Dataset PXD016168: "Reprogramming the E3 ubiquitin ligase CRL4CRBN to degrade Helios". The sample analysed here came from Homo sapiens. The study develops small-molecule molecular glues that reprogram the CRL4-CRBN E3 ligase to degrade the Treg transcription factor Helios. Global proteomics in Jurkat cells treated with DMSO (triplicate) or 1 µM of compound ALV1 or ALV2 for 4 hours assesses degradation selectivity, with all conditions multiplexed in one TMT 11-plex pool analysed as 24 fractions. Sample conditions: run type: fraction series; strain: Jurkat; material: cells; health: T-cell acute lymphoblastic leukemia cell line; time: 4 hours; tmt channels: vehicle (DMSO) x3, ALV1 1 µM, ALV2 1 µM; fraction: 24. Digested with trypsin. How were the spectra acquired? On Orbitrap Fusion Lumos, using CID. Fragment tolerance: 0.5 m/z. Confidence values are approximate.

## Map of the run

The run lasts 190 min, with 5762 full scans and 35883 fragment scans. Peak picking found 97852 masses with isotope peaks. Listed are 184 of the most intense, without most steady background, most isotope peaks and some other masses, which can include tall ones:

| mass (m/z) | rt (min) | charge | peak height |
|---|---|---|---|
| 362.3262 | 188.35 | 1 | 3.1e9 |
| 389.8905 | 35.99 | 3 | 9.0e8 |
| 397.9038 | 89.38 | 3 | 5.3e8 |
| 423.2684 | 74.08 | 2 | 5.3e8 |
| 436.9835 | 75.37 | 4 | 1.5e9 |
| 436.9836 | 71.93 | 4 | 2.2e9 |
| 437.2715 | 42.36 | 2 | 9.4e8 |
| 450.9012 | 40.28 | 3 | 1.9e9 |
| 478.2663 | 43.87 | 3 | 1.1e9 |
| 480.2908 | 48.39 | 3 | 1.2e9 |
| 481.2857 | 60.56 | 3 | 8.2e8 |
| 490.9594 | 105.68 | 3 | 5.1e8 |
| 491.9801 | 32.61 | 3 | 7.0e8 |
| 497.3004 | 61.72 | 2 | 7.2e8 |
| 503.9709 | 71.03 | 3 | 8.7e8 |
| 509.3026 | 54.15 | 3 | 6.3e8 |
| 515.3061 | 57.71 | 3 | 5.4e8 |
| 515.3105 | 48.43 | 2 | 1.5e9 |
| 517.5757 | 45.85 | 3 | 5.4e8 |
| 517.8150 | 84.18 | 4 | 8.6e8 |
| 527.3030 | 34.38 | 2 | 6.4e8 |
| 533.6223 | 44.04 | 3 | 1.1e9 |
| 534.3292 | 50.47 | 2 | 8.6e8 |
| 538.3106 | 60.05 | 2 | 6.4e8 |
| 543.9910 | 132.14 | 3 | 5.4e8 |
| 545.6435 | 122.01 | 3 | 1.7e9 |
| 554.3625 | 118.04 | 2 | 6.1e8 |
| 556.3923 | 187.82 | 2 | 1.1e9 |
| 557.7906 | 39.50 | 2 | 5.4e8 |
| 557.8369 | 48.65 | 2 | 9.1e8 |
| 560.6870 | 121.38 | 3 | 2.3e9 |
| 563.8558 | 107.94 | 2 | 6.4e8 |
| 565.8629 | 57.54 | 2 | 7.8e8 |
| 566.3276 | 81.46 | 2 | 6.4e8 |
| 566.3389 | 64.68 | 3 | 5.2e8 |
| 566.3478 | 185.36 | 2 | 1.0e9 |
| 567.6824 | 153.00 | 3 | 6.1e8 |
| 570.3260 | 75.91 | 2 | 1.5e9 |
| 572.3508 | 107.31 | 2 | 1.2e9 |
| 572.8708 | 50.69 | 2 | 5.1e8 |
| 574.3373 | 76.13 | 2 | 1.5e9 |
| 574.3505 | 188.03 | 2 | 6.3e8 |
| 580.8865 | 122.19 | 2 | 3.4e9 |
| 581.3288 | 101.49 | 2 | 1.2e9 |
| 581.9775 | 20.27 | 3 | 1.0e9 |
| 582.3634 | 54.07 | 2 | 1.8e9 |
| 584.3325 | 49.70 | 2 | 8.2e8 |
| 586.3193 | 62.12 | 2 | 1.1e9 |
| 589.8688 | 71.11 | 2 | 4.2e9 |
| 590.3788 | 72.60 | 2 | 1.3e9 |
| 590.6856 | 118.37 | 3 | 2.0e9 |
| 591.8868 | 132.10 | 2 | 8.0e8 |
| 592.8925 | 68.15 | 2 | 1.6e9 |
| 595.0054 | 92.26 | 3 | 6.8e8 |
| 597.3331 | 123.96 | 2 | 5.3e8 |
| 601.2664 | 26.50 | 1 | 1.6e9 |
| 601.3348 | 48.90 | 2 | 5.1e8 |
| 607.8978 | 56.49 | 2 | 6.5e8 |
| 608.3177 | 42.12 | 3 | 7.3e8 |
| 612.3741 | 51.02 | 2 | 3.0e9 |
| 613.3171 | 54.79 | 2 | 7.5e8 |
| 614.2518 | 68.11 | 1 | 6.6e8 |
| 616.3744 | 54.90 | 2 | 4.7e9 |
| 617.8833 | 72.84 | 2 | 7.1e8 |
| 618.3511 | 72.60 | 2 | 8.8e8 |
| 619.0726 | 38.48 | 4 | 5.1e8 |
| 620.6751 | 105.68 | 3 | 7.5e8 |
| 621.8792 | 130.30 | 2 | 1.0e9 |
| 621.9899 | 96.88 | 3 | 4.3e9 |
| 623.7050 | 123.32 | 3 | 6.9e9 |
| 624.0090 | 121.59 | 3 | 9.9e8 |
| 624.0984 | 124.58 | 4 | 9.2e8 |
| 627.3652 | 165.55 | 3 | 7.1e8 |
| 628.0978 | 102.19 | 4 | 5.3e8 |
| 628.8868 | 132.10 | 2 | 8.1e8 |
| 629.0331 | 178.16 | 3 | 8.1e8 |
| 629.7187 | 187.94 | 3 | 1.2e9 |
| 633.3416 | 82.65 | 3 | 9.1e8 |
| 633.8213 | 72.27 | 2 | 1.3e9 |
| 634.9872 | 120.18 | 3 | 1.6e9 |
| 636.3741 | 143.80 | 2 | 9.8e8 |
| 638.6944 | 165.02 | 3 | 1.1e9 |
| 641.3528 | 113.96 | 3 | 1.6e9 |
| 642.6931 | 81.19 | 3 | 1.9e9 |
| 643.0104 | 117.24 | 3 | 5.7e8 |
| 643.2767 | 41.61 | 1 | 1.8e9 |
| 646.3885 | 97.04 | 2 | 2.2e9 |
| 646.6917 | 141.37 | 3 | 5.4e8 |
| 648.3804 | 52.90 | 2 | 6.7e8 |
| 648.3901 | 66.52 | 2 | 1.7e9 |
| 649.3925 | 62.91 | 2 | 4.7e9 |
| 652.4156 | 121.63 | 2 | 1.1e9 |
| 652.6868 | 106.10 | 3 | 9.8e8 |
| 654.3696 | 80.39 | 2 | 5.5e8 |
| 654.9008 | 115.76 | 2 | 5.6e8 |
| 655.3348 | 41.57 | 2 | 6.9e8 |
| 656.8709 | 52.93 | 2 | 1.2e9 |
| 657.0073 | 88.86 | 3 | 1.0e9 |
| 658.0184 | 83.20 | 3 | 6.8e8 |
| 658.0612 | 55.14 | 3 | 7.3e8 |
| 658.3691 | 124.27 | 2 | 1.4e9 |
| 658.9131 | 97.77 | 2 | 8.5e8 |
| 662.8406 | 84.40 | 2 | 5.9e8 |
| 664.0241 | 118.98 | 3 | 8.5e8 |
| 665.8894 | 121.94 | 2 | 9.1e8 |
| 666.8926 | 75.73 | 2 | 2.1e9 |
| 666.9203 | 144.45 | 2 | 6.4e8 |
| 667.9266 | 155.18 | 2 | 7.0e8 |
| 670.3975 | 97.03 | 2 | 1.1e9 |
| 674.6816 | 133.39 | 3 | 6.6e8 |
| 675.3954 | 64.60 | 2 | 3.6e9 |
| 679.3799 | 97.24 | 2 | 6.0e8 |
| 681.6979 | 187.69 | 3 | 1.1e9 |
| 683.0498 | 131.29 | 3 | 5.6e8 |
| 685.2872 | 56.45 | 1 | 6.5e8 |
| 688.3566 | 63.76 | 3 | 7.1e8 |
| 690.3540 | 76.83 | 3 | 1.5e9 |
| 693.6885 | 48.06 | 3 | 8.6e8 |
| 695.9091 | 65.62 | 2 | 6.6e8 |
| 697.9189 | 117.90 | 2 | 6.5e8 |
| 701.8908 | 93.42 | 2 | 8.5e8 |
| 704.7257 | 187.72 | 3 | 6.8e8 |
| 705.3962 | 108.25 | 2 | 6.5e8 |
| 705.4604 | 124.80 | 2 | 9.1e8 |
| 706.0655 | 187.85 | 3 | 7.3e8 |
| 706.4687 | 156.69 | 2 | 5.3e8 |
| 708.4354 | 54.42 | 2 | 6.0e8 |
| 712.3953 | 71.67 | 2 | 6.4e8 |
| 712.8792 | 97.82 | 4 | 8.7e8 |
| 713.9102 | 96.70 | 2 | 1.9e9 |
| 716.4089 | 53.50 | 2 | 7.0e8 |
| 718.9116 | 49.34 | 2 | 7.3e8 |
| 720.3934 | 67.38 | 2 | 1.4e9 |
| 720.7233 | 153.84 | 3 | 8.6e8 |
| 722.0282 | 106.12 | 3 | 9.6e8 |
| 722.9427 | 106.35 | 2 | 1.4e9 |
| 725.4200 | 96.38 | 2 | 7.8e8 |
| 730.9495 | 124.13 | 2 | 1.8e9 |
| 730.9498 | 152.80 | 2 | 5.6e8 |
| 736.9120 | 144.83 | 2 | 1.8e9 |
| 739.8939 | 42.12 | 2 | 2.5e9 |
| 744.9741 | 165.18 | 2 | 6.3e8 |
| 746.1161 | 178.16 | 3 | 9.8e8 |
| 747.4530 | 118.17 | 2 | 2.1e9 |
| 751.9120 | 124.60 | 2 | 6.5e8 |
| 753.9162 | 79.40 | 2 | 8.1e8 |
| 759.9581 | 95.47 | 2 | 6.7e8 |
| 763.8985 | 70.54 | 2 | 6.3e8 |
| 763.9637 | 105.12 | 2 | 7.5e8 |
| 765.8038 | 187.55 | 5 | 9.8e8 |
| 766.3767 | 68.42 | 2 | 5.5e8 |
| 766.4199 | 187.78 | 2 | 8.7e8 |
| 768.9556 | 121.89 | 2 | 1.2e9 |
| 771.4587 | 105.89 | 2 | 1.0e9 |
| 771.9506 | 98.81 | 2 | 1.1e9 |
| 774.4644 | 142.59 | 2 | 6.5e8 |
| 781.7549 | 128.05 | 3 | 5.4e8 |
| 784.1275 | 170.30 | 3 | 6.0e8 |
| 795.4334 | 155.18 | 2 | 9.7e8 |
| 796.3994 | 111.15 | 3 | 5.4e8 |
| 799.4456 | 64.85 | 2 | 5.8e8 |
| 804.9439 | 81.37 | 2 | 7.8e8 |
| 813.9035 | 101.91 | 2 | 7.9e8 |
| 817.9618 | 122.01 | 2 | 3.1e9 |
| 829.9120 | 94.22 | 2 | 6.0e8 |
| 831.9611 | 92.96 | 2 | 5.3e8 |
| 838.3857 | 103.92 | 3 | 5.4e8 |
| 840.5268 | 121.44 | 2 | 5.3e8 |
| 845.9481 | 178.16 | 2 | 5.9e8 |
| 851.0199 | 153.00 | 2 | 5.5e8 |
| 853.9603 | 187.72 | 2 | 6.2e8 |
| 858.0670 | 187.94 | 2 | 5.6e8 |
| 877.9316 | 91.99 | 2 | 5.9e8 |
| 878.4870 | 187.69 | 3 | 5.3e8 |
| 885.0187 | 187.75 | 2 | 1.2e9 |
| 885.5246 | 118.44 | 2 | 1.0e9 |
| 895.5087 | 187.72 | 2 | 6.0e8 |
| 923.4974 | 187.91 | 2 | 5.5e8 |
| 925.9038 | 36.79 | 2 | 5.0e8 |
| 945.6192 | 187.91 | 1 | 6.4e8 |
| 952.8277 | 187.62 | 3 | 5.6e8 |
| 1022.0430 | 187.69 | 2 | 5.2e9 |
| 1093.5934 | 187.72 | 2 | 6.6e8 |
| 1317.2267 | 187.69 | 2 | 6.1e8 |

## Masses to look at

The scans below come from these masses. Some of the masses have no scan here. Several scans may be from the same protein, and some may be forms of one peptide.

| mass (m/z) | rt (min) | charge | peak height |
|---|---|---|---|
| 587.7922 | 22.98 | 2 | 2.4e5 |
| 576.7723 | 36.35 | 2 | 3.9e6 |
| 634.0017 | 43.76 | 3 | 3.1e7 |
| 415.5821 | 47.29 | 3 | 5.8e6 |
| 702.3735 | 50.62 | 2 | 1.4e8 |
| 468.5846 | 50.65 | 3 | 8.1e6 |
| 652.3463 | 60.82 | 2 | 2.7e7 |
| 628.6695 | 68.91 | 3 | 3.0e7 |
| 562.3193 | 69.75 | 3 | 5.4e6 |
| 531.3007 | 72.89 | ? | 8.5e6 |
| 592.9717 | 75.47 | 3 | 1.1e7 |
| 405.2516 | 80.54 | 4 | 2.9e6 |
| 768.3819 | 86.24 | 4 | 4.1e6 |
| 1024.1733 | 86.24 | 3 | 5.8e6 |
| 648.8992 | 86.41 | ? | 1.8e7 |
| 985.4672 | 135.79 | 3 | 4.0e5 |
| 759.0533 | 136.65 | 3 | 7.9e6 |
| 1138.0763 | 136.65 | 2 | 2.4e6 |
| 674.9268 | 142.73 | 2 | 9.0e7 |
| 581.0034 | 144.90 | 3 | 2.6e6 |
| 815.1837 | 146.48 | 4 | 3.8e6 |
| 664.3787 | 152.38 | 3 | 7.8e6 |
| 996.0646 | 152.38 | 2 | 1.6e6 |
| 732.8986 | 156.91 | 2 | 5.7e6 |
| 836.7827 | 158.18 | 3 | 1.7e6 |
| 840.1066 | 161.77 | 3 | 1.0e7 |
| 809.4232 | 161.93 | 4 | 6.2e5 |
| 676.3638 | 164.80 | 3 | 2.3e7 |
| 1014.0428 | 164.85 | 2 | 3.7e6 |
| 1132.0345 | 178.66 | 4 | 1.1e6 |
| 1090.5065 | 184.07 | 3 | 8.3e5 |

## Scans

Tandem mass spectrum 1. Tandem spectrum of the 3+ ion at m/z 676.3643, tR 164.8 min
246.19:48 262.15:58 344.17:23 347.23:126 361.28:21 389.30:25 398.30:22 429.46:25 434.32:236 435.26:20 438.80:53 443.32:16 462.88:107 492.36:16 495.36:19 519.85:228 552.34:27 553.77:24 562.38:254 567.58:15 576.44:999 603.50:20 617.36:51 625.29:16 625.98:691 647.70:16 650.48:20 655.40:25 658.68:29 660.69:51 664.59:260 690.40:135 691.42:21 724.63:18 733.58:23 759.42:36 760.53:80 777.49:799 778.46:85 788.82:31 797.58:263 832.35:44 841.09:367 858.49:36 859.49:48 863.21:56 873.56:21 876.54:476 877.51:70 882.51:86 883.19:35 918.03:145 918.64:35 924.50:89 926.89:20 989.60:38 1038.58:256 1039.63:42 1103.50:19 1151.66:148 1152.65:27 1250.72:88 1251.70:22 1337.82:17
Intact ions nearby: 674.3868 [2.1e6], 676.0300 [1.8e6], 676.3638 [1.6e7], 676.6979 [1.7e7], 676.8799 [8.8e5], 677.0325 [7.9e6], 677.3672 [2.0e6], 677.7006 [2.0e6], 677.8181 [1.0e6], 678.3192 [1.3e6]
Call: [+229.1629]-YVGEVFNIVSQQSTAR
Confidence: near certain
Peak annotations:
mz,ion
246.19,y2+
347.23,y3+
434.32,y4+
435.26,y4+ isotope
438.80,y8++
462.88,b6++
492.36,b2+
519.85,b7++
552.34,y10++
562.38,y5+
576.44,b8++
625.98,y11++ or b9++
690.40,y6+
691.42,y6+ isotope
733.58,b11++
777.49,b5+ or y7+
797.58,b12++
841.09,b13++
858.49,y8-H2O+
859.49,y8-NH3+
876.54,y8+
877.51,y8+ isotope
882.51,b14-H2O++
918.03,b15-H2O++
924.50,b6+
989.60,y9+
1038.58,b7+
1039.63,b7+ isotope
1151.66,b8+
1152.65,b8+ isotope
1250.72,y11+ or b9+
1337.82,b10+

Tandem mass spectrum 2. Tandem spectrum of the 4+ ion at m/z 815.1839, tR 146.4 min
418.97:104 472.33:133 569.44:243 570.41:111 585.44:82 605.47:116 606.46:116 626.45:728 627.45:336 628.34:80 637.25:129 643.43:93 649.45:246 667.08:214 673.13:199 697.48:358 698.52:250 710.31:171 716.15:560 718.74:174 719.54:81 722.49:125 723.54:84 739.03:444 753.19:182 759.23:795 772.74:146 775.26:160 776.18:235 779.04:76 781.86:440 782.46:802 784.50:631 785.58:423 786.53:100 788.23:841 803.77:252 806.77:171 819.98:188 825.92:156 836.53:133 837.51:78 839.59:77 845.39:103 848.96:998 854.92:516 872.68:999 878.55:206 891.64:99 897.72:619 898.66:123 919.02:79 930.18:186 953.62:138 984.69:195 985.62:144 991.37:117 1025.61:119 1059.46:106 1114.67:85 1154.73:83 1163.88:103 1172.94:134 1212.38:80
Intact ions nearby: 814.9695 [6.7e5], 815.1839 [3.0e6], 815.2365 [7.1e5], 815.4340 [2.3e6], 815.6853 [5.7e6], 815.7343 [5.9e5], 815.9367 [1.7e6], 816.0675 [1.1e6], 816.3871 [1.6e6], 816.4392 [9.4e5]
Call: [+229.1629]-LEIHGGPPQNYIASHTAEESLSAGPAILR
Confidence: near certain
Peak annotations:
mz,ion
418.97,b6++
472.33,y4+ or b2+
569.44,y5+
570.41,y5+ isotope
585.44,b3+
626.45,y6+
627.45,y6+ isotope
697.48,y7+
716.15,b18+++
722.49,b4+
775.26,b12++
784.50,y8+
819.98,y16++
836.53,b6+
837.51,b6+ isotope
897.72,y9+
898.66,y9+ isotope
984.69,y10+
985.62,y10+ isotope
1114.67,y21++

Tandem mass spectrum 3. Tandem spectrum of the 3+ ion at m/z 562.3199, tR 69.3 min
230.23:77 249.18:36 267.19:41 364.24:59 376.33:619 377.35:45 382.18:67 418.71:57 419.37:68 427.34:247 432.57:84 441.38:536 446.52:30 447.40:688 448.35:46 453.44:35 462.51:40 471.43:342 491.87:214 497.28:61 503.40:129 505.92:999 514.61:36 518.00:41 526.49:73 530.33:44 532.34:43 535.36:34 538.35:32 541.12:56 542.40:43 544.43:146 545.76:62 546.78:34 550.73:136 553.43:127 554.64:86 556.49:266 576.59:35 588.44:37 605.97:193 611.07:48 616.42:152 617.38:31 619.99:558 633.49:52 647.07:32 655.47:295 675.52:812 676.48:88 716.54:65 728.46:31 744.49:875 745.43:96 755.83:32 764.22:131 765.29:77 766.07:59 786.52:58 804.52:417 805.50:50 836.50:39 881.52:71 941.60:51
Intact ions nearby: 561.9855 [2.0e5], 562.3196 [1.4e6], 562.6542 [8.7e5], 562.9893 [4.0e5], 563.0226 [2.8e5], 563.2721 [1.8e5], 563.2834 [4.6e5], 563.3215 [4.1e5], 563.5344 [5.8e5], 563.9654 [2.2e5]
Call: [+229.1629]-LC[+57.0215]LQHEDLAK[+229.1629]
Confidence: near certain
Peak annotations:
mz,ion
376.33,y1+
377.35,y1+ isotope
432.57,b5-H2O++
441.38,b5++
447.40,y2+
448.35,y2+ isotope
471.43,y6++
503.40,b2+
505.92,b6++
535.36,y7++
542.40,y3-H2O+
556.49,parent-H2O+++
588.44,a3+
616.42,b3+
617.38,b3+ isotope
619.99,b8++
655.47,b9++
675.52,y4+
676.48,y4+ isotope
744.49,b4+
745.43,b4+ isotope
786.52,y5-H2O+
804.52,y5+
805.50,y5+ isotope
881.52,b5+
941.60,y6+

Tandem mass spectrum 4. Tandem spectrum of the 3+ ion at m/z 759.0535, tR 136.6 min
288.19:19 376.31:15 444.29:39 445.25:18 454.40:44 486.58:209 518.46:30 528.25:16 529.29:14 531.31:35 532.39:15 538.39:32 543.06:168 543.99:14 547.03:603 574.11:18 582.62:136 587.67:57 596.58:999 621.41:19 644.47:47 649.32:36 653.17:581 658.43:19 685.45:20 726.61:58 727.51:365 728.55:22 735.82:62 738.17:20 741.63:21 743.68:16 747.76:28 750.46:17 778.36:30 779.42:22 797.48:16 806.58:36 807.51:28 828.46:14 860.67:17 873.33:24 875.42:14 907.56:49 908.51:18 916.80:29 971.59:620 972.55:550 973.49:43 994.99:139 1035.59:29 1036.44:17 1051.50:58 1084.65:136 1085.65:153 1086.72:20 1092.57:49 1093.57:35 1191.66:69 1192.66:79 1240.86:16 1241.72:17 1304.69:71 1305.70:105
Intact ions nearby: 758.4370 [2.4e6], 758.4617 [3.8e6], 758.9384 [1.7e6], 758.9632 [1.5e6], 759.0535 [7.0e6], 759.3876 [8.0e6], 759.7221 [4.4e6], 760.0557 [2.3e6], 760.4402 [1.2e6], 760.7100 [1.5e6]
Call: [+229.1629]-SC[+57.0215]TAEEQGVLPDDLSGVIR
Confidence: near certain
Peak annotations:
mz,ion
444.29,y4+
486.58,y9++
531.31,y5+
532.39,y5+ isotope
543.06,y10++
547.03,b8++
596.58,b9++
644.47,y6+
649.32,b4+
653.17,b10++
778.36,b5+
971.59,y9+
1035.59,b7+
1036.44,b7+ isotope
1084.65,y10+
1092.57,b8+
1093.57,b8+ isotope
1191.66,b9+
1304.69,b10+

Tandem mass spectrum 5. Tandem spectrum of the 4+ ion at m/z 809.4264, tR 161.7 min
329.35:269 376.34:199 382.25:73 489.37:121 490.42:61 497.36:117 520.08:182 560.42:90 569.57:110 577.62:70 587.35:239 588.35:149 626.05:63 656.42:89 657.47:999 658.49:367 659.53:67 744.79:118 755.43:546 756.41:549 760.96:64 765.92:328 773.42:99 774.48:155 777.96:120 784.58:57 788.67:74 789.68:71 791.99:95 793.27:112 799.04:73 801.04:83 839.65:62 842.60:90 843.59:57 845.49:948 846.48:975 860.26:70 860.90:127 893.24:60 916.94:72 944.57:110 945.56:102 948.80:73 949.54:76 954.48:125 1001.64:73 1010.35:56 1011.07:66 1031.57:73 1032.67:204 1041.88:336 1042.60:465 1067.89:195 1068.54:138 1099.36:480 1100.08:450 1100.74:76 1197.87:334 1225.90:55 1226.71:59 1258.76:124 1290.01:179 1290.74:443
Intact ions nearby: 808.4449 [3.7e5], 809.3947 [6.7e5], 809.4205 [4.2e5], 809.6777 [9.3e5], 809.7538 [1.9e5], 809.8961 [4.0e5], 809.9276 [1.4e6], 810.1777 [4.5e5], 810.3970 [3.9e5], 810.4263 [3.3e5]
Call: [+229.1629]-TEFTQGMILPTM[+15.9949]NGESVDPVGQPALK[+229.1629]
Confidence: likely
Runners-up: [+229.1629]-TEFTQGM[+15.9949]ILPTMNGESVDPVGQPALK[+229.1629] (long shot)
These differ only in where the modification sits.
Peak annotations, assuming the first:
mz,ion
329.35,y4++
376.34,y1+
489.37,y2+
520.08,y8++
560.42,y3+
577.62,y9++
657.47,y4+
658.49,y4+ isotope
842.60,y6+
843.59,y6+ isotope
846.48,b13-H2O++
944.57,y16++
948.80,b15++
1032.67,b17-H2O++
1041.88,b17++
1099.36,b18++
1225.90,b21++
1290.01,b22++

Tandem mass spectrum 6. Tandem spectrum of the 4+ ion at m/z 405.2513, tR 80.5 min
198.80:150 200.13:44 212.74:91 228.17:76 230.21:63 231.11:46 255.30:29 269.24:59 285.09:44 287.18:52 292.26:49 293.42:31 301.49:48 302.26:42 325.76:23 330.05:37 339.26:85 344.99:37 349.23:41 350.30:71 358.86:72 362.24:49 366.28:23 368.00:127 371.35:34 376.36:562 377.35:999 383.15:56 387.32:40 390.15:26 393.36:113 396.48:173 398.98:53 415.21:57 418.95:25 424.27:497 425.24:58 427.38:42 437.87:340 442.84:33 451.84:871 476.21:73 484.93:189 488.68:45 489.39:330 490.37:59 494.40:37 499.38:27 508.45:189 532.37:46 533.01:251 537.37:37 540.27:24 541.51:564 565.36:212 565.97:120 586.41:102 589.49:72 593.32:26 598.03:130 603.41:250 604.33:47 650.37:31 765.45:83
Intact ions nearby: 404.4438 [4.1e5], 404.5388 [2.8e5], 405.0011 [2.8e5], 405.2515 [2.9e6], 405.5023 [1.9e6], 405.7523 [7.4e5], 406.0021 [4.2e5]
Call: [+229.1629]-GHILDHLNLK[+229.1629]
Confidence: near certain
Peak annotations:
mz,ion
212.74,b2++
287.18,b1+
339.26,b7+++
376.36,y1+
377.35,b8+++
424.27,b2+
425.24,b2+ isotope
427.38,y5++
451.84,b6++
484.93,y6++
489.39,y2+
490.37,y2+ isotope
508.45,b7++
537.37,b3+
541.51,y7++
565.36,b8++
586.41,y3-NH3+
598.03,y8++
603.41,y3+
604.33,y3+ isotope
650.37,b4+
765.45,b5+

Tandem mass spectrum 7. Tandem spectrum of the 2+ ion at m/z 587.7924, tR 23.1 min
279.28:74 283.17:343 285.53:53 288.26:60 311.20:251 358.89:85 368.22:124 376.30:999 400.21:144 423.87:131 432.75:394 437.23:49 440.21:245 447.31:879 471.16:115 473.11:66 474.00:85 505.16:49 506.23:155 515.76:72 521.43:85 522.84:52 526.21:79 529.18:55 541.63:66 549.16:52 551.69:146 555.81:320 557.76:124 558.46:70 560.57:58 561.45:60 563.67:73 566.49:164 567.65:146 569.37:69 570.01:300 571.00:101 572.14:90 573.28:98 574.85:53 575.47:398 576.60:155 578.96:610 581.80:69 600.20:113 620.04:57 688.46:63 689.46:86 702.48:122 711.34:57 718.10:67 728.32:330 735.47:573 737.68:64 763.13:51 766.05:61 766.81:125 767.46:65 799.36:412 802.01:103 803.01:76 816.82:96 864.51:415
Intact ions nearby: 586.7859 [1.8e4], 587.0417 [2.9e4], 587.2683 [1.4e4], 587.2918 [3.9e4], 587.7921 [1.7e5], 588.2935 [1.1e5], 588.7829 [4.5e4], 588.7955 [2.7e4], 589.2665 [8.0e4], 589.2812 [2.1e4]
Call: YFEC[+57.0215]QAK[+229.1629]
Confidence: near certain
Peak annotations:
mz,ion
283.17,a2+
311.20,b2+
368.22,y4++
376.30,y1+
432.75,y5++
440.21,b3+
447.31,y2+
506.23,y6++
558.46,y3-NH3+
575.47,y3+
576.60,y3+ isotope
578.96,parent-H2O++
600.20,b4+
711.34,b5-NH3+
728.32,b5+
735.47,y4+
799.36,b6+
864.51,y5+

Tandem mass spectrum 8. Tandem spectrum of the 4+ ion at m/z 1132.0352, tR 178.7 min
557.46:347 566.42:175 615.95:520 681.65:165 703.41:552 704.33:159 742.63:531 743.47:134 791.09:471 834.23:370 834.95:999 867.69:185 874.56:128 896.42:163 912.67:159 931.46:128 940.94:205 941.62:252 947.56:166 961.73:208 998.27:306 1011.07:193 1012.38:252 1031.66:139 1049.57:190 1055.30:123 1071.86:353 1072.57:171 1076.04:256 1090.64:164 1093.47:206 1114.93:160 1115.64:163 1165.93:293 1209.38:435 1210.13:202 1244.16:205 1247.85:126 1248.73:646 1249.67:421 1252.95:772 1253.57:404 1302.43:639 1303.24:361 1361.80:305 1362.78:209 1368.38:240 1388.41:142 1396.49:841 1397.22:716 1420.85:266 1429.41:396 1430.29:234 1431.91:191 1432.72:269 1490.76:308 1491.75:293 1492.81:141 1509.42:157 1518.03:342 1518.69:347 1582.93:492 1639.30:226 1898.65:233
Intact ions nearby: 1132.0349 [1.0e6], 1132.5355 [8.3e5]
Call: [+229.1629]-QSEEPFTTVLEN[+0.9840]GAGMVSSTSFNGGVSPHNWGDSGPPC[+57.0215]K[+229.1629] via the M+1 peak
Confidence: long shot
Runners-up: [+229.1629]-QSEEPFTTVLENGAGMVSSTSFN[+0.9840]GGVSPHNWGDSGPPC[+57.0215]K[+229.1629] via the M+1 peak (long shot); [+229.1629]-Q[+0.9840]SEEPFTTVLENGAGMVSSTSFNGGVSPHNWGDSGPPC[+57.0215]K[+229.1629] via the M+1 peak (long shot)
Peak annotations, assuming the first:
mz,ion
681.65,b10++
703.41,b4+
704.33,b4+ isotope
742.63,y11++
791.09,y12++
867.69,b14++
874.56,y6+
912.67,y15++
931.46,y25+++
940.94,y16++
947.56,b6+
961.73,b16++
998.27,y17++
1011.07,b17++
1012.38,y28+++
1031.66,b7-NH3+
1071.86,y18++
1114.93,y19++
1165.93,y20++
1209.38,y21++
1248.73,b9+
1249.67,b9+ isotope
1252.95,y22++
1302.43,y23++
1361.80,b10+
1362.78,b10+ isotope
1396.49,y25++
1429.41,b26++
1431.91,y26++
1490.76,b11+
1491.75,b11+ isotope
1518.03,y28++

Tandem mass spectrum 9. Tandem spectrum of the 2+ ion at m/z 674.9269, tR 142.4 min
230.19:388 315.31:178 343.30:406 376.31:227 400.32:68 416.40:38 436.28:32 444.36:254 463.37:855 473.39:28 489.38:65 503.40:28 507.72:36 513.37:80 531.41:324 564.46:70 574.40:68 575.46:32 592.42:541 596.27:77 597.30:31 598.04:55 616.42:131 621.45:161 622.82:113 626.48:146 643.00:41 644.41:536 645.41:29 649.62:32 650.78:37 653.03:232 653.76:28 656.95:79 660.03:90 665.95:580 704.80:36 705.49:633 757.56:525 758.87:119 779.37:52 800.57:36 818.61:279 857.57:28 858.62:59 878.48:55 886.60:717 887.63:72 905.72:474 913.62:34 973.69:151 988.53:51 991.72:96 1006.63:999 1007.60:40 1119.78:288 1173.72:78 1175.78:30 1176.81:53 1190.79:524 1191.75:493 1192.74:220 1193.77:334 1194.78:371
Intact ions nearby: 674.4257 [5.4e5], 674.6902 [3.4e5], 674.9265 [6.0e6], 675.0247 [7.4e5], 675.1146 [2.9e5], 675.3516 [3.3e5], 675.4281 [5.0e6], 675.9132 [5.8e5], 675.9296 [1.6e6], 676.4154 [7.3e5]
Call: [+229.1629]-LTSLLESK[+229.1629]
Confidence: near certain
Peak annotations:
mz,ion
315.31,a1+
343.30,b1+
376.31,y1+
416.40,a2+
444.36,b2+
463.37,y2+
503.40,a3+
513.37,b3-H2O+
531.41,b3+
574.40,y3-H2O+
592.42,y3+
616.42,a4+
626.48,b4-H2O+
644.41,b4+
645.41,b4+ isotope
665.95,parent-H2O++
705.49,y4+
757.56,b5+
800.57,y5-H2O+
818.61,y5+
858.62,a6+
886.60,b6+
905.72,y6+
973.69,b7+
1006.63,y7+
1007.60,y7+ isotope

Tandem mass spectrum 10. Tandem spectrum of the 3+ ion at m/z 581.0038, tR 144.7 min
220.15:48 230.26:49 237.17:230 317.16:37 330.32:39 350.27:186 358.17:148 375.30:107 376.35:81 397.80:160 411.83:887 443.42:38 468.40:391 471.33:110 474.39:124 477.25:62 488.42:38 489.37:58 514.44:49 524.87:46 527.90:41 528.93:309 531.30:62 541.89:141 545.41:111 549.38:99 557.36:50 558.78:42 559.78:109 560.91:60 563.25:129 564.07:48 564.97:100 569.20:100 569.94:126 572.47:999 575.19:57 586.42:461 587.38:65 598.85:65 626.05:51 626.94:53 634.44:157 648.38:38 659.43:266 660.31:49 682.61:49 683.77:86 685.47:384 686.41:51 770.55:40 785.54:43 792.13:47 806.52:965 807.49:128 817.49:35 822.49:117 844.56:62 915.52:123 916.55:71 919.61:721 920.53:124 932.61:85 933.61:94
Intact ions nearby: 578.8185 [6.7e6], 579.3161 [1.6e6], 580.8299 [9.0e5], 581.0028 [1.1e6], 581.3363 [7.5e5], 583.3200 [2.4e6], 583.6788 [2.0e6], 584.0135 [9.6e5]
Call: [+229.1629]-QIDVHIFNAVSLR
Confidence: near certain
Peak annotations:
mz,ion
358.17,b1+ or y3-NH3+
375.30,y3+
411.83,b5++
443.42,a2+
468.40,b6++
471.33,b2+
474.39,y4+
528.93,y9++
541.89,b7++
545.41,y5+
586.42,b3+
587.38,b3+ isotope
598.85,b8++
634.44,b9++
659.43,y6+
660.31,y6+ isotope
685.47,b4+
686.41,b4+ isotope
806.52,y7+
807.49,y7+ isotope
822.49,b5+
919.61,y8+
920.53,y8+ isotope

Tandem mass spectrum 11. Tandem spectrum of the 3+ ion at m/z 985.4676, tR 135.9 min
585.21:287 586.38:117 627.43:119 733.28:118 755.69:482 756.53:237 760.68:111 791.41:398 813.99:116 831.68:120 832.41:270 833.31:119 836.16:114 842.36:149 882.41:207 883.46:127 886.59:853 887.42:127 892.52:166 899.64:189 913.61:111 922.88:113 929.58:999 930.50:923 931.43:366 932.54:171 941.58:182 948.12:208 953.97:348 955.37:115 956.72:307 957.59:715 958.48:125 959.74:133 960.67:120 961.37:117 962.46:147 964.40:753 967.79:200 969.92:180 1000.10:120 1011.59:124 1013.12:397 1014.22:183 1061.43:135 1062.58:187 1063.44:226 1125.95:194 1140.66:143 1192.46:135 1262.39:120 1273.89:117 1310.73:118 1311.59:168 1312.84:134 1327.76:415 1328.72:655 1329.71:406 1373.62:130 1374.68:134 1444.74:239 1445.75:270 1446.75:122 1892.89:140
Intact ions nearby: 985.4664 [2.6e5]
Call: no confident match

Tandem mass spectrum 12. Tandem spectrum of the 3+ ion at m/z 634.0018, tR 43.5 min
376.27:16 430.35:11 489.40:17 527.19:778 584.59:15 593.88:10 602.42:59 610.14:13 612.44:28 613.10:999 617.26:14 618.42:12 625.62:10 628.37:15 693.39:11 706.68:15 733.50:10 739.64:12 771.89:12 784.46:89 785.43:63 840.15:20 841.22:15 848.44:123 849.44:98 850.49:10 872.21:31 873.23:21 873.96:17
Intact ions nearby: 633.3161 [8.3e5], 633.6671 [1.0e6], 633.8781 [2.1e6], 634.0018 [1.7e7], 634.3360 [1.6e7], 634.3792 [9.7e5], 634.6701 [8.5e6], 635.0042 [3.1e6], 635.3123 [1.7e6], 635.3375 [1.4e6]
Call: [+229.1629]-EVM[+15.9949]QDYRDELK[+229.1629]
Confidence: near certain
Peak annotations:
mz,ion
527.19,y6++
848.44,b5+

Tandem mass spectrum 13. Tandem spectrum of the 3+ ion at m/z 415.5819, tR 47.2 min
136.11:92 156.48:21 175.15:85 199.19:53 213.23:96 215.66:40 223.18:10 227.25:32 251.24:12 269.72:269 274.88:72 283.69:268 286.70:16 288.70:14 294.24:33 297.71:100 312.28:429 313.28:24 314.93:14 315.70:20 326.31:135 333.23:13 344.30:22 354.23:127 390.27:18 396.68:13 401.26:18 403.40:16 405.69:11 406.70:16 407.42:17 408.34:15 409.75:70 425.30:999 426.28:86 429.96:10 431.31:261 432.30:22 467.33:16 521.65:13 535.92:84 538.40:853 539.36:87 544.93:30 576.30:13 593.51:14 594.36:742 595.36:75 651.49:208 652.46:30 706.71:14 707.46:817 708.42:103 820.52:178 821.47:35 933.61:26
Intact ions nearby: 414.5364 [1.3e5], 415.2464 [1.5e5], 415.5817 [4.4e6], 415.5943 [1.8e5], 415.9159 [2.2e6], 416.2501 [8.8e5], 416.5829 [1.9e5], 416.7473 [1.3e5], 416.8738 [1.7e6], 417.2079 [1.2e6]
Call: [+229.1629]-NSYLILHR
Confidence: near certain
Peak annotations:
mz,ion
136.11,imm Y
175.15,y1+
213.23,y3++
269.72,y4++
294.24,y2-H2O+
297.71,b3++
312.28,y2+
326.31,y5++
344.30,b1+
354.23,b4++
409.75,parent-H2O+++
425.30,y3+
426.28,y3+ isotope
431.31,b2+
432.30,b2+ isotope
535.92,b7++
538.40,y4+
539.36,y4+ isotope
594.36,b3+
595.36,b3+ isotope
651.49,y5+
652.46,y5+ isotope
707.46,b4+
708.42,b4+ isotope
820.52,b5+
821.47,b5+ isotope
933.61,b6+

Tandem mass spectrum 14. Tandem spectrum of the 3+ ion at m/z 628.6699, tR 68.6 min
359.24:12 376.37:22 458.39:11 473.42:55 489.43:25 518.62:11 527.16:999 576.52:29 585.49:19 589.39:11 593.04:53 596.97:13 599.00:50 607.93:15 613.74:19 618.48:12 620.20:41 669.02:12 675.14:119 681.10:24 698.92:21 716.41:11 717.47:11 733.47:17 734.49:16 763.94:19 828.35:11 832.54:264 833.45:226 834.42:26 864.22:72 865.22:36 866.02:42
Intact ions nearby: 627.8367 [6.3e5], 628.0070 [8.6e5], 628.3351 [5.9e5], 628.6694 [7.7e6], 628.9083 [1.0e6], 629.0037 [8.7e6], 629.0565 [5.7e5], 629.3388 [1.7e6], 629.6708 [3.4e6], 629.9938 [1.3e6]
Call: [+229.1629]-EVMQDYRDELK[+229.1629]
Confidence: near certain
Peak annotations:
mz,ion
376.37,y1+
489.43,y2+
527.16,y6++
576.52,b7++
832.54,b5+

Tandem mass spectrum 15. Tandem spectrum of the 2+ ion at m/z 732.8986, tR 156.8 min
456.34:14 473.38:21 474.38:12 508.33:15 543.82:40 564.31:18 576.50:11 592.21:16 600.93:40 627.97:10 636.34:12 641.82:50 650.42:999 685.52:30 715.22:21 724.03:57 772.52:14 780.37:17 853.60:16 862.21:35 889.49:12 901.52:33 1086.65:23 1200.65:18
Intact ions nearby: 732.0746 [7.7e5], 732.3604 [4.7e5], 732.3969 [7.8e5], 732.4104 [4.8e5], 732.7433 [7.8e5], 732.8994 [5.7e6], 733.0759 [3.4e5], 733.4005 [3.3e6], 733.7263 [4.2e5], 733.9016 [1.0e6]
Call: [+229.1629]-IISAASEGGANVF
Confidence: very likely
Peak annotations:
mz,ion
456.34,b2+
685.52,b5+
724.03,parent-H2O++
772.52,b6+
901.52,b7+
1086.65,b10+
1200.65,b11+

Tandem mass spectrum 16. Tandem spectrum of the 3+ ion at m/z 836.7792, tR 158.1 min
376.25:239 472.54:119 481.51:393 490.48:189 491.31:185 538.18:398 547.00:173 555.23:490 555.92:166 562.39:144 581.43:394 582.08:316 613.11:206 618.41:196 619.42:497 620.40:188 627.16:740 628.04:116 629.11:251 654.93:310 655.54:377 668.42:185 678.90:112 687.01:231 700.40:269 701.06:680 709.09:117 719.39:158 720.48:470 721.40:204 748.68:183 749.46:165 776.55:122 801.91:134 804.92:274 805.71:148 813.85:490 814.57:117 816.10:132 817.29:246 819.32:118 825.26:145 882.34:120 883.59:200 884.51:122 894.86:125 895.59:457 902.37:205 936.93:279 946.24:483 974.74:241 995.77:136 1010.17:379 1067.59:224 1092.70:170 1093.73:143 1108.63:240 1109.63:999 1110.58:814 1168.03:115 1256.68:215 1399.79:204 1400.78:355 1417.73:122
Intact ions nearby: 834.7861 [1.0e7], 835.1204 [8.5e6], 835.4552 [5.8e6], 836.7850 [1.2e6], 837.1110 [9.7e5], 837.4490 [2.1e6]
Call: [+229.1629]-ITHSPLTIC[+57.0215]FPEYTGAN[+0.9840]K[+229.1629]
Confidence: very likely
Peak annotations:
mz,ion
376.25,y1+
490.48,b7++
547.00,b8++
562.39,y3+
581.43,b3+
619.42,y4+
620.40,y4+ isotope
627.16,b9++
629.11,y9++
668.42,b4+
709.09,y10++
720.48,y5+
721.40,y5+ isotope
813.85,b12++
816.10,y12++
883.59,y6+
884.51,y6+ isotope
1092.70,b8+
1093.73,b8+ isotope
1109.63,y8+
1110.58,y8+ isotope
1256.68,y9+
1399.79,b10+

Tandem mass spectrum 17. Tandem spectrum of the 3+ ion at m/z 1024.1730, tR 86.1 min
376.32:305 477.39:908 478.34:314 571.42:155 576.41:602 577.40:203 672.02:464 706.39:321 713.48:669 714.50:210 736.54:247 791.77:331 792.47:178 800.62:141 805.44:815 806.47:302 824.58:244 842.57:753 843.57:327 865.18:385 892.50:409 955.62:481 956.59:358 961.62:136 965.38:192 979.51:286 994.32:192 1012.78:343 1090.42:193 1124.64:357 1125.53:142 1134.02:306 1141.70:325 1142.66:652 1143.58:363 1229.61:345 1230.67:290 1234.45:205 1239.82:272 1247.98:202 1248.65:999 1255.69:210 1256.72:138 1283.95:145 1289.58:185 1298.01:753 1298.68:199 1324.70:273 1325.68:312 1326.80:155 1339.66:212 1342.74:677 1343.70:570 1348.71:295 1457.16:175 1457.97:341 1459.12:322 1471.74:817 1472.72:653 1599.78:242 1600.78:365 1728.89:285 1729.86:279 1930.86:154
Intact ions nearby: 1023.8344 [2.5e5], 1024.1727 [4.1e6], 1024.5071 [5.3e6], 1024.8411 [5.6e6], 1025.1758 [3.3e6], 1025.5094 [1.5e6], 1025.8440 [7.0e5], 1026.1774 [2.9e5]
Call: [+229.1629]-TC[+57.0215]SQVSSYSLEQESNGEIEHVTK[+229.1629]
Confidence: near certain
Peak annotations:
mz,ion
376.32,y1+
477.39,y2+
478.34,y2+ isotope
576.41,y3+
577.40,y3+ isotope
672.02,y10++ or b10++
706.39,b4+
713.48,y4+
714.50,y4+ isotope
736.54,y11++ or b11++
800.62,y12++ or b12++
805.44,b5+
806.47,b5+ isotope
824.58,y5-H2O+
842.57,y5+
843.57,y5+ isotope
865.18,y13++ or b13++
892.50,b6+
955.62,y6+
956.59,y6+ isotope
965.38,y15++ or b15++
979.51,b7+
994.32,b16++
1090.42,y17++
1134.02,y18++
1141.70,y8+
1142.66,b8+
1143.58,b8+ isotope
1229.61,b9+
1230.67,b9+ isotope
1247.98,b20++
1255.69,y9+
1256.72,y9+ isotope
1298.01,b21++
1324.70,b10-H2O+
1342.74,y10+ or b10+
1471.74,b11+ or y11+
1599.78,b12+ or y12+
1728.89,y13+ or b13+

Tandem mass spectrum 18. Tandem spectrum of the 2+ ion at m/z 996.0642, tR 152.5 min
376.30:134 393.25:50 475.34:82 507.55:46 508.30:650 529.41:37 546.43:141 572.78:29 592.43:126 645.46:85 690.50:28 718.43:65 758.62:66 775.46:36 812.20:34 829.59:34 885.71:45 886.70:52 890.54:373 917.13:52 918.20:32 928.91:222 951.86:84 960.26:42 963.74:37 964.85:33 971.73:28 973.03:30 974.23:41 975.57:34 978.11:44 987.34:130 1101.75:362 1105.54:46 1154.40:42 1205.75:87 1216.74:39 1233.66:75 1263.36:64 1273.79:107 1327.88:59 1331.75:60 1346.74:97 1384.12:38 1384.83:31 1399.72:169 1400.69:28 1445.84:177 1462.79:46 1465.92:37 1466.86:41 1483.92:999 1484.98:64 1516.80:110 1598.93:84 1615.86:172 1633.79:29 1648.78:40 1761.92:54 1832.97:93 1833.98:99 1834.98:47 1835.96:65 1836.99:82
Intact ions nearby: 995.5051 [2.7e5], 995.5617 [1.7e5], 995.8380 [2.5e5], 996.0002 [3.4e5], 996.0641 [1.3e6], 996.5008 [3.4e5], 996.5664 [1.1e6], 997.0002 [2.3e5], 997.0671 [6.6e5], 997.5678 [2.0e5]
Call: [+229.1629]-YDPLGDNTGALVAVK[+229.1629]
Confidence: near certain
Peak annotations:
mz,ion
376.30,y1+
393.25,b1+
475.34,y2+
508.30,b2+
529.41,y3-NH3+
546.43,y3+
645.46,y4+
690.50,a4+
718.43,b4+
758.62,y5+
775.46,b5+
829.59,y6+
886.70,y7+
890.54,b6+
987.34,parent-H2O++
1101.75,y9+
1105.54,b8+
1216.74,y10+
1233.66,b10+
1273.79,y11+
1346.74,b11+
1445.84,b12+
1465.92,y13-H2O+
1466.86,y13-NH3+
1483.92,y13+
1484.98,y13+ isotope
1516.80,b13+
1598.93,y14+
1615.86,b14+

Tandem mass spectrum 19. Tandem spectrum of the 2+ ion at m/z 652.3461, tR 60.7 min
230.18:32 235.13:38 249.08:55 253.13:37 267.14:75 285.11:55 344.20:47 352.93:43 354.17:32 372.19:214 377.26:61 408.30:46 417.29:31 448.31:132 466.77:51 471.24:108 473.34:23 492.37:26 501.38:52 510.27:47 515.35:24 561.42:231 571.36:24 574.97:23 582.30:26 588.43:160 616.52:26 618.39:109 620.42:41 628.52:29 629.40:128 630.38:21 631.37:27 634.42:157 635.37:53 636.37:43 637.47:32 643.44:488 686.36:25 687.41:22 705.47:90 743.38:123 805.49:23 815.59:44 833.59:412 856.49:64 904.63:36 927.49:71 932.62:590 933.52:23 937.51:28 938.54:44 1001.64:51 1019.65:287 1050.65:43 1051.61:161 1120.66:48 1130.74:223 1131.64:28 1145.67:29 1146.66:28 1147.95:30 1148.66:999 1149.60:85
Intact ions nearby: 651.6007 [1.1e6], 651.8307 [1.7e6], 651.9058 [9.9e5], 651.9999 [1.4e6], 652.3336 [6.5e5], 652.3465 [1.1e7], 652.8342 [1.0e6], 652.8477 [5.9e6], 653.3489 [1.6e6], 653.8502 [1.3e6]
Call: [+229.1629]-FAIGSQVSEH
Confidence: near certain
Peak annotations:
mz,ion
267.14,y2-H2O+
285.11,y2+
372.19,y3+
377.26,b1+
448.31,b2+
471.24,y4+
561.42,b3+
582.30,y5-NH3+
618.39,b4+
643.44,parent-H2O++
686.36,y6+
705.47,b5+
743.38,y7+
805.49,a6+
815.59,b6-H2O+
833.59,b6+
856.49,y8+
904.63,a7+
927.49,y9+
932.62,b7+
933.52,b7+ isotope
1001.64,b8-H2O+
1019.65,b8+
1120.66,a9+
1130.74,b9-H2O+
1148.66,b9+
1149.60,b9+ isotope

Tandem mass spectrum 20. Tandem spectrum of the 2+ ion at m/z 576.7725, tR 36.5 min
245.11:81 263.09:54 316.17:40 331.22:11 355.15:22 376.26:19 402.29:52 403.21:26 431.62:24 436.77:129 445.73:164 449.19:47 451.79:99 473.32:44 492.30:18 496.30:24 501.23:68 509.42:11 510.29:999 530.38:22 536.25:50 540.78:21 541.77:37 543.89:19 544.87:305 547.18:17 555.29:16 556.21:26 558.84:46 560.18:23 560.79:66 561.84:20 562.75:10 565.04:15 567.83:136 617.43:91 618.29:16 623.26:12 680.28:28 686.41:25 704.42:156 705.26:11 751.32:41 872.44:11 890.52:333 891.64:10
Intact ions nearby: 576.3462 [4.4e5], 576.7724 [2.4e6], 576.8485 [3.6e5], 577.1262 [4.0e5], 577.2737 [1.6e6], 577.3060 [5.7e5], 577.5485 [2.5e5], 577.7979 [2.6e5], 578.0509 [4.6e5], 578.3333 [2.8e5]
Call: [+229.1629]-TAAGSSWED
Confidence: near certain
Peak annotations:
mz,ion
245.11,y2-H2O+
263.09,y2+
402.29,b2+
449.19,y3+
473.32,b3+
530.38,b4+
536.25,y4+
567.83,parent-H2O++
617.43,b5+
618.29,b5+ isotope
680.28,y6+
686.41,b6-H2O+
704.42,b6+
705.26,b6+ isotope
751.32,y7+
890.52,b7+
891.64,b7+ isotope

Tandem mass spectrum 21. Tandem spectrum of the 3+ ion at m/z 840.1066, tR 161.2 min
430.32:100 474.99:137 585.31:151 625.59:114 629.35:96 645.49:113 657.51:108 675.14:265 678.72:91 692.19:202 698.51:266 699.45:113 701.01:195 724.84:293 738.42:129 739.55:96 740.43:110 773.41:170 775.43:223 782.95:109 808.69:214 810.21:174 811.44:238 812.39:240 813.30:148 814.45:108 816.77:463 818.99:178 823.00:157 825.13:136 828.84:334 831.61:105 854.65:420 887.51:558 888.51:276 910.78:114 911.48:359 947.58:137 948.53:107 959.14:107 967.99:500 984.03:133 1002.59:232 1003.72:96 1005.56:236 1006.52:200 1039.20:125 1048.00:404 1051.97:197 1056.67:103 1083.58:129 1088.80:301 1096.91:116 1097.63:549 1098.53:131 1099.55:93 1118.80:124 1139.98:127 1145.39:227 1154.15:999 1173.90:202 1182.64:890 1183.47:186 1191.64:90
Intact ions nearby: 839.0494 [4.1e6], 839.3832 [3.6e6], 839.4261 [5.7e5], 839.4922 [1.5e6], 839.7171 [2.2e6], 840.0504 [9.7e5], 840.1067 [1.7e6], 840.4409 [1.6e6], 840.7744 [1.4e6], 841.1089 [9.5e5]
Call: [+229.1629]-ISSQQNPNSNTLGHILC[+57.0215]VIGH
Confidence: near certain
Peak annotations:
mz,ion
430.32,b2+
585.31,y5+
645.49,b4+
698.51,y6+
699.45,y6+ isotope
701.01,b11++
773.41,b5+
811.44,y7+
816.77,y15++
854.65,b14++
887.51,b6+
888.51,b6+ isotope
967.99,b16++
1005.56,y9+
1048.00,b17++
1088.80,y20++
1118.80,y10+

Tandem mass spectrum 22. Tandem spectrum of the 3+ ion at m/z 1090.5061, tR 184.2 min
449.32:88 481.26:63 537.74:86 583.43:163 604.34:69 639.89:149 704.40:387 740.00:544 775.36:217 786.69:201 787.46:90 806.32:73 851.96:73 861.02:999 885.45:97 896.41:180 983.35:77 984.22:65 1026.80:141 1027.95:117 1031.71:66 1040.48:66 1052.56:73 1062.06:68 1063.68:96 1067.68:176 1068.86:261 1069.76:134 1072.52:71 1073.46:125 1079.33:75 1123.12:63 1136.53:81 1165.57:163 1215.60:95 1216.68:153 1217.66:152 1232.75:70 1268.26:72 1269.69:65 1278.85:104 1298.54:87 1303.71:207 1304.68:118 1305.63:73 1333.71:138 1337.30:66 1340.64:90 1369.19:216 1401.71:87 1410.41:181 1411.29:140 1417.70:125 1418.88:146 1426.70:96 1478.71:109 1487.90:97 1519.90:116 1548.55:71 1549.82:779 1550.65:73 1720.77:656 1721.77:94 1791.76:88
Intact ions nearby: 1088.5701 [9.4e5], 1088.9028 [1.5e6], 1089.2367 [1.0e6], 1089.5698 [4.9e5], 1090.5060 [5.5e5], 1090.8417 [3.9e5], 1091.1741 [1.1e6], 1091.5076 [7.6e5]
Call: [+229.1629]-HFQSYC[+57.0215]LLEAAPGPEGFGLC[+57.0215]AMAN[+0.9840]GEGR
Confidence: very likely
Peak annotations:
mz,ion
583.43,b7++
604.34,y6+
639.89,b8++
704.40,b9++
740.00,b10++
806.32,y8+
851.96,y17-H2O++
861.02,y17++
896.41,y18++
1052.56,b6+
1067.68,b17++
1079.33,y10+
1136.53,y11+
1165.57,b7+
1232.75,b20++
1268.26,b21++
1278.85,b8+
1333.71,b22++
1340.64,y13+
1369.19,b23++
1417.70,b24-H2O++
1426.70,b24++
1478.71,b10+
1519.90,b26++
1549.82,b11+
1550.65,b11+ isotope
1720.77,y17+
1721.77,y17+ isotope
1791.76,y18+

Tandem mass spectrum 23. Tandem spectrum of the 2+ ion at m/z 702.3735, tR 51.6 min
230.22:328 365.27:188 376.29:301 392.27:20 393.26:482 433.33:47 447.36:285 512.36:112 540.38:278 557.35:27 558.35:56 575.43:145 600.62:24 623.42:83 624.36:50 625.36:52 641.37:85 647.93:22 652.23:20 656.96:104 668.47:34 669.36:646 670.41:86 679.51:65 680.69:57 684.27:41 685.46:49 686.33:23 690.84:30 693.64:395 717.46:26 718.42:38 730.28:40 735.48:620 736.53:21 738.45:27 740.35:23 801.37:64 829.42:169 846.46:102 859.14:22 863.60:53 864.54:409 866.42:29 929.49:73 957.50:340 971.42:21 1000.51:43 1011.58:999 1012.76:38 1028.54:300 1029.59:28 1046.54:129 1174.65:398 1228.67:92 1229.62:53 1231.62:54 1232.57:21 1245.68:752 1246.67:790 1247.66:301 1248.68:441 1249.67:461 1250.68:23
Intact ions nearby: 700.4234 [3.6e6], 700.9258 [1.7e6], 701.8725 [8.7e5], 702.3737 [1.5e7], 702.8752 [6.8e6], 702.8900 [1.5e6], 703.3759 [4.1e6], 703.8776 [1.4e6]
Compared with scan 7, the neutral mass is about 229.16 Da heavier. Shared peaks include scan 7's y1+, y2+, y3+, y4+ and y5+. Shifted by that mass: scan 7's b2+ to 540.38, b3+ to 669.36, b4+ to 829.42, b5+ to 957.50, b6+ to 1028.54.
Call: [+229.1629]-YFEC[+57.0215]QAK[+229.1629]
Confidence: near certain
Peak annotations:
mz,ion
365.27,a1+
376.29,y1+
393.26,b1+
447.36,y2+
512.36,a2+
540.38,b2+
557.35,y3-H2O+
558.35,y3-NH3+
575.43,y3+
641.37,a3+
669.36,b3+
670.41,b3+ isotope
693.64,parent-H2O++
717.46,y4-H2O+
718.42,y4-NH3+
735.48,y4+
736.53,y4+ isotope
829.42,b4+
846.46,y5-H2O+
864.54,y5+
929.49,a5+
957.50,b5+
1000.51,a6+
1011.58,y6+
1012.76,y6+ isotope
1028.54,b6+
1029.59,b6+ isotope

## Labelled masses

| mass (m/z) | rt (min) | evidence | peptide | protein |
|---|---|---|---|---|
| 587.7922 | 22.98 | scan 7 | YFEC[+57.0215]QAK[+229.1629] | TBCB |
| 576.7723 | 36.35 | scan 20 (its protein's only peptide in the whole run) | [+229.1629]-TAAGSSWED | RBM42 (rests on one peptide) |
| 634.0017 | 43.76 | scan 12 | [+229.1629]-EVM[+15.9949]QDYRDELK[+229.1629] | NCAPD3 |
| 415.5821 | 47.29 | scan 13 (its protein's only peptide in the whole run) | [+229.1629]-NSYLILHR | ZKSCAN1 (rests on one peptide) |
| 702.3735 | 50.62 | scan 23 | [+229.1629]-YFEC[+57.0215]QAK[+229.1629] | TBCB |
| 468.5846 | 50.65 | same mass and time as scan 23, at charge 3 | [+229.1629]-YFEC[+57.0215]QAK[+229.1629] | TBCB |
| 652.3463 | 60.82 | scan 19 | [+229.1629]-FAIGSQVSEH | MCM5 |
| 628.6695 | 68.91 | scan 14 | [+229.1629]-EVMQDYRDELK[+229.1629] | NCAPD3 |
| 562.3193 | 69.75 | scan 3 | [+229.1629]-LC[+57.0215]LQHEDLAK[+229.1629] | NCAPD3 |
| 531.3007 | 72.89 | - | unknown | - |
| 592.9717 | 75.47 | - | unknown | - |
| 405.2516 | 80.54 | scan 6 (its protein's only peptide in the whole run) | [+229.1629]-GHILDHLNLK[+229.1629] | ZBTB39 (rests on one peptide) |
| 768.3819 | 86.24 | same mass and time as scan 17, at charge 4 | [+229.1629]-TC[+57.0215]SQVSSYSLEQESNGEIEHVTK[+229.1629] | NCAPD3 |
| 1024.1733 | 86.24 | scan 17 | [+229.1629]-TC[+57.0215]SQVSSYSLEQESNGEIEHVTK[+229.1629] | NCAPD3 |
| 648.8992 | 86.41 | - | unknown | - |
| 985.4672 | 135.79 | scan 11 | unknown | - |
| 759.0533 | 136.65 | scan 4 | [+229.1629]-SC[+57.0215]TAEEQGVLPDDLSGVIR | GNAI2 |
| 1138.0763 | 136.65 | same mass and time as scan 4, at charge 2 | [+229.1629]-SC[+57.0215]TAEEQGVLPDDLSGVIR | GNAI2 |
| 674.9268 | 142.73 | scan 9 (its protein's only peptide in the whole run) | [+229.1629]-LTSLLESK[+229.1629] | TTC5 (rests on one peptide) |
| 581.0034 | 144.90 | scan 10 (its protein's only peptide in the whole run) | [+229.1629]-QIDVHIFNAVSLR | KLHDC3 (rests on one peptide) |
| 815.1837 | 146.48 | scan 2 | [+229.1629]-LEIHGGPPQNYIASHTAEESLSAGPAILR | DMXL1 |
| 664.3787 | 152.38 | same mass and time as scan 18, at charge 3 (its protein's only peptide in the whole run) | [+229.1629]-YDPLGDNTGALVAVK[+229.1629] | JAK3 (rests on one peptide) |
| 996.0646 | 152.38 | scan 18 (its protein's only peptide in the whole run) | [+229.1629]-YDPLGDNTGALVAVK[+229.1629] | JAK3 (rests on one peptide) |
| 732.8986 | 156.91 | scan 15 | [+229.1629]-IISAASEGGANVF | DARS1 |
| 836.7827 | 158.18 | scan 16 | [+229.1629]-ITHSPLTIC[+57.0215]FPEYTGAN[+0.9840]K[+229.1629] | GNAI2 |
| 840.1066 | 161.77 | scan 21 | [+229.1629]-ISSQQNPNSNTLGHILC[+57.0215]VIGH | NCAPD3 |
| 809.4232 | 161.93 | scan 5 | [+229.1629]-TEFTQGMILPTM[+15.9949]NGESVDPVGQPALK[+229.1629] (site uncertain) | AHSA1 |
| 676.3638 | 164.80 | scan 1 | [+229.1629]-YVGEVFNIVSQQSTAR | DMXL1 |
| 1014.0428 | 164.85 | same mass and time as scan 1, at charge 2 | [+229.1629]-YVGEVFNIVSQQSTAR | DMXL1 |
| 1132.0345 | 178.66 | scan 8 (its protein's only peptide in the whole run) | [+229.1629]-QSEEPFTTVLEN[+0.9840]GAGMVSSTSFNGGVSPHNWGDSGPPC[+57.0215]K[+229.1629] via the M+1 peak (uncertain) | DAXX (rests on one peptide) |
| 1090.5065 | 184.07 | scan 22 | [+229.1629]-HFQSYC[+57.0215]LLEAAPGPEGFGLC[+57.0215]AMAN[+0.9840]GEGR | WDR6 |

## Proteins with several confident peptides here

- Scans 1 and 2: 2 peptides of DmX-like protein 1 (DMXL1, Q9Y485). These scans cover residues 794-809 and 2541-2569 of its 3027 residues.
- Scans 3, 12, 14, 17 and 21: 4 peptides of Condensin-2 complex subunit D3 (NCAPD3, P42695). These scans cover residues 744-764, 930-939, 1229-1239 and 1388-1410 of its 1498 residues.
- Scans 4 and 16: 2 peptides of Guanine nucleotide-binding protein G(i) subunit alpha-2 (GNAI2, P04899). These scans cover residues 111-129 and 279-296 of its 355 residues.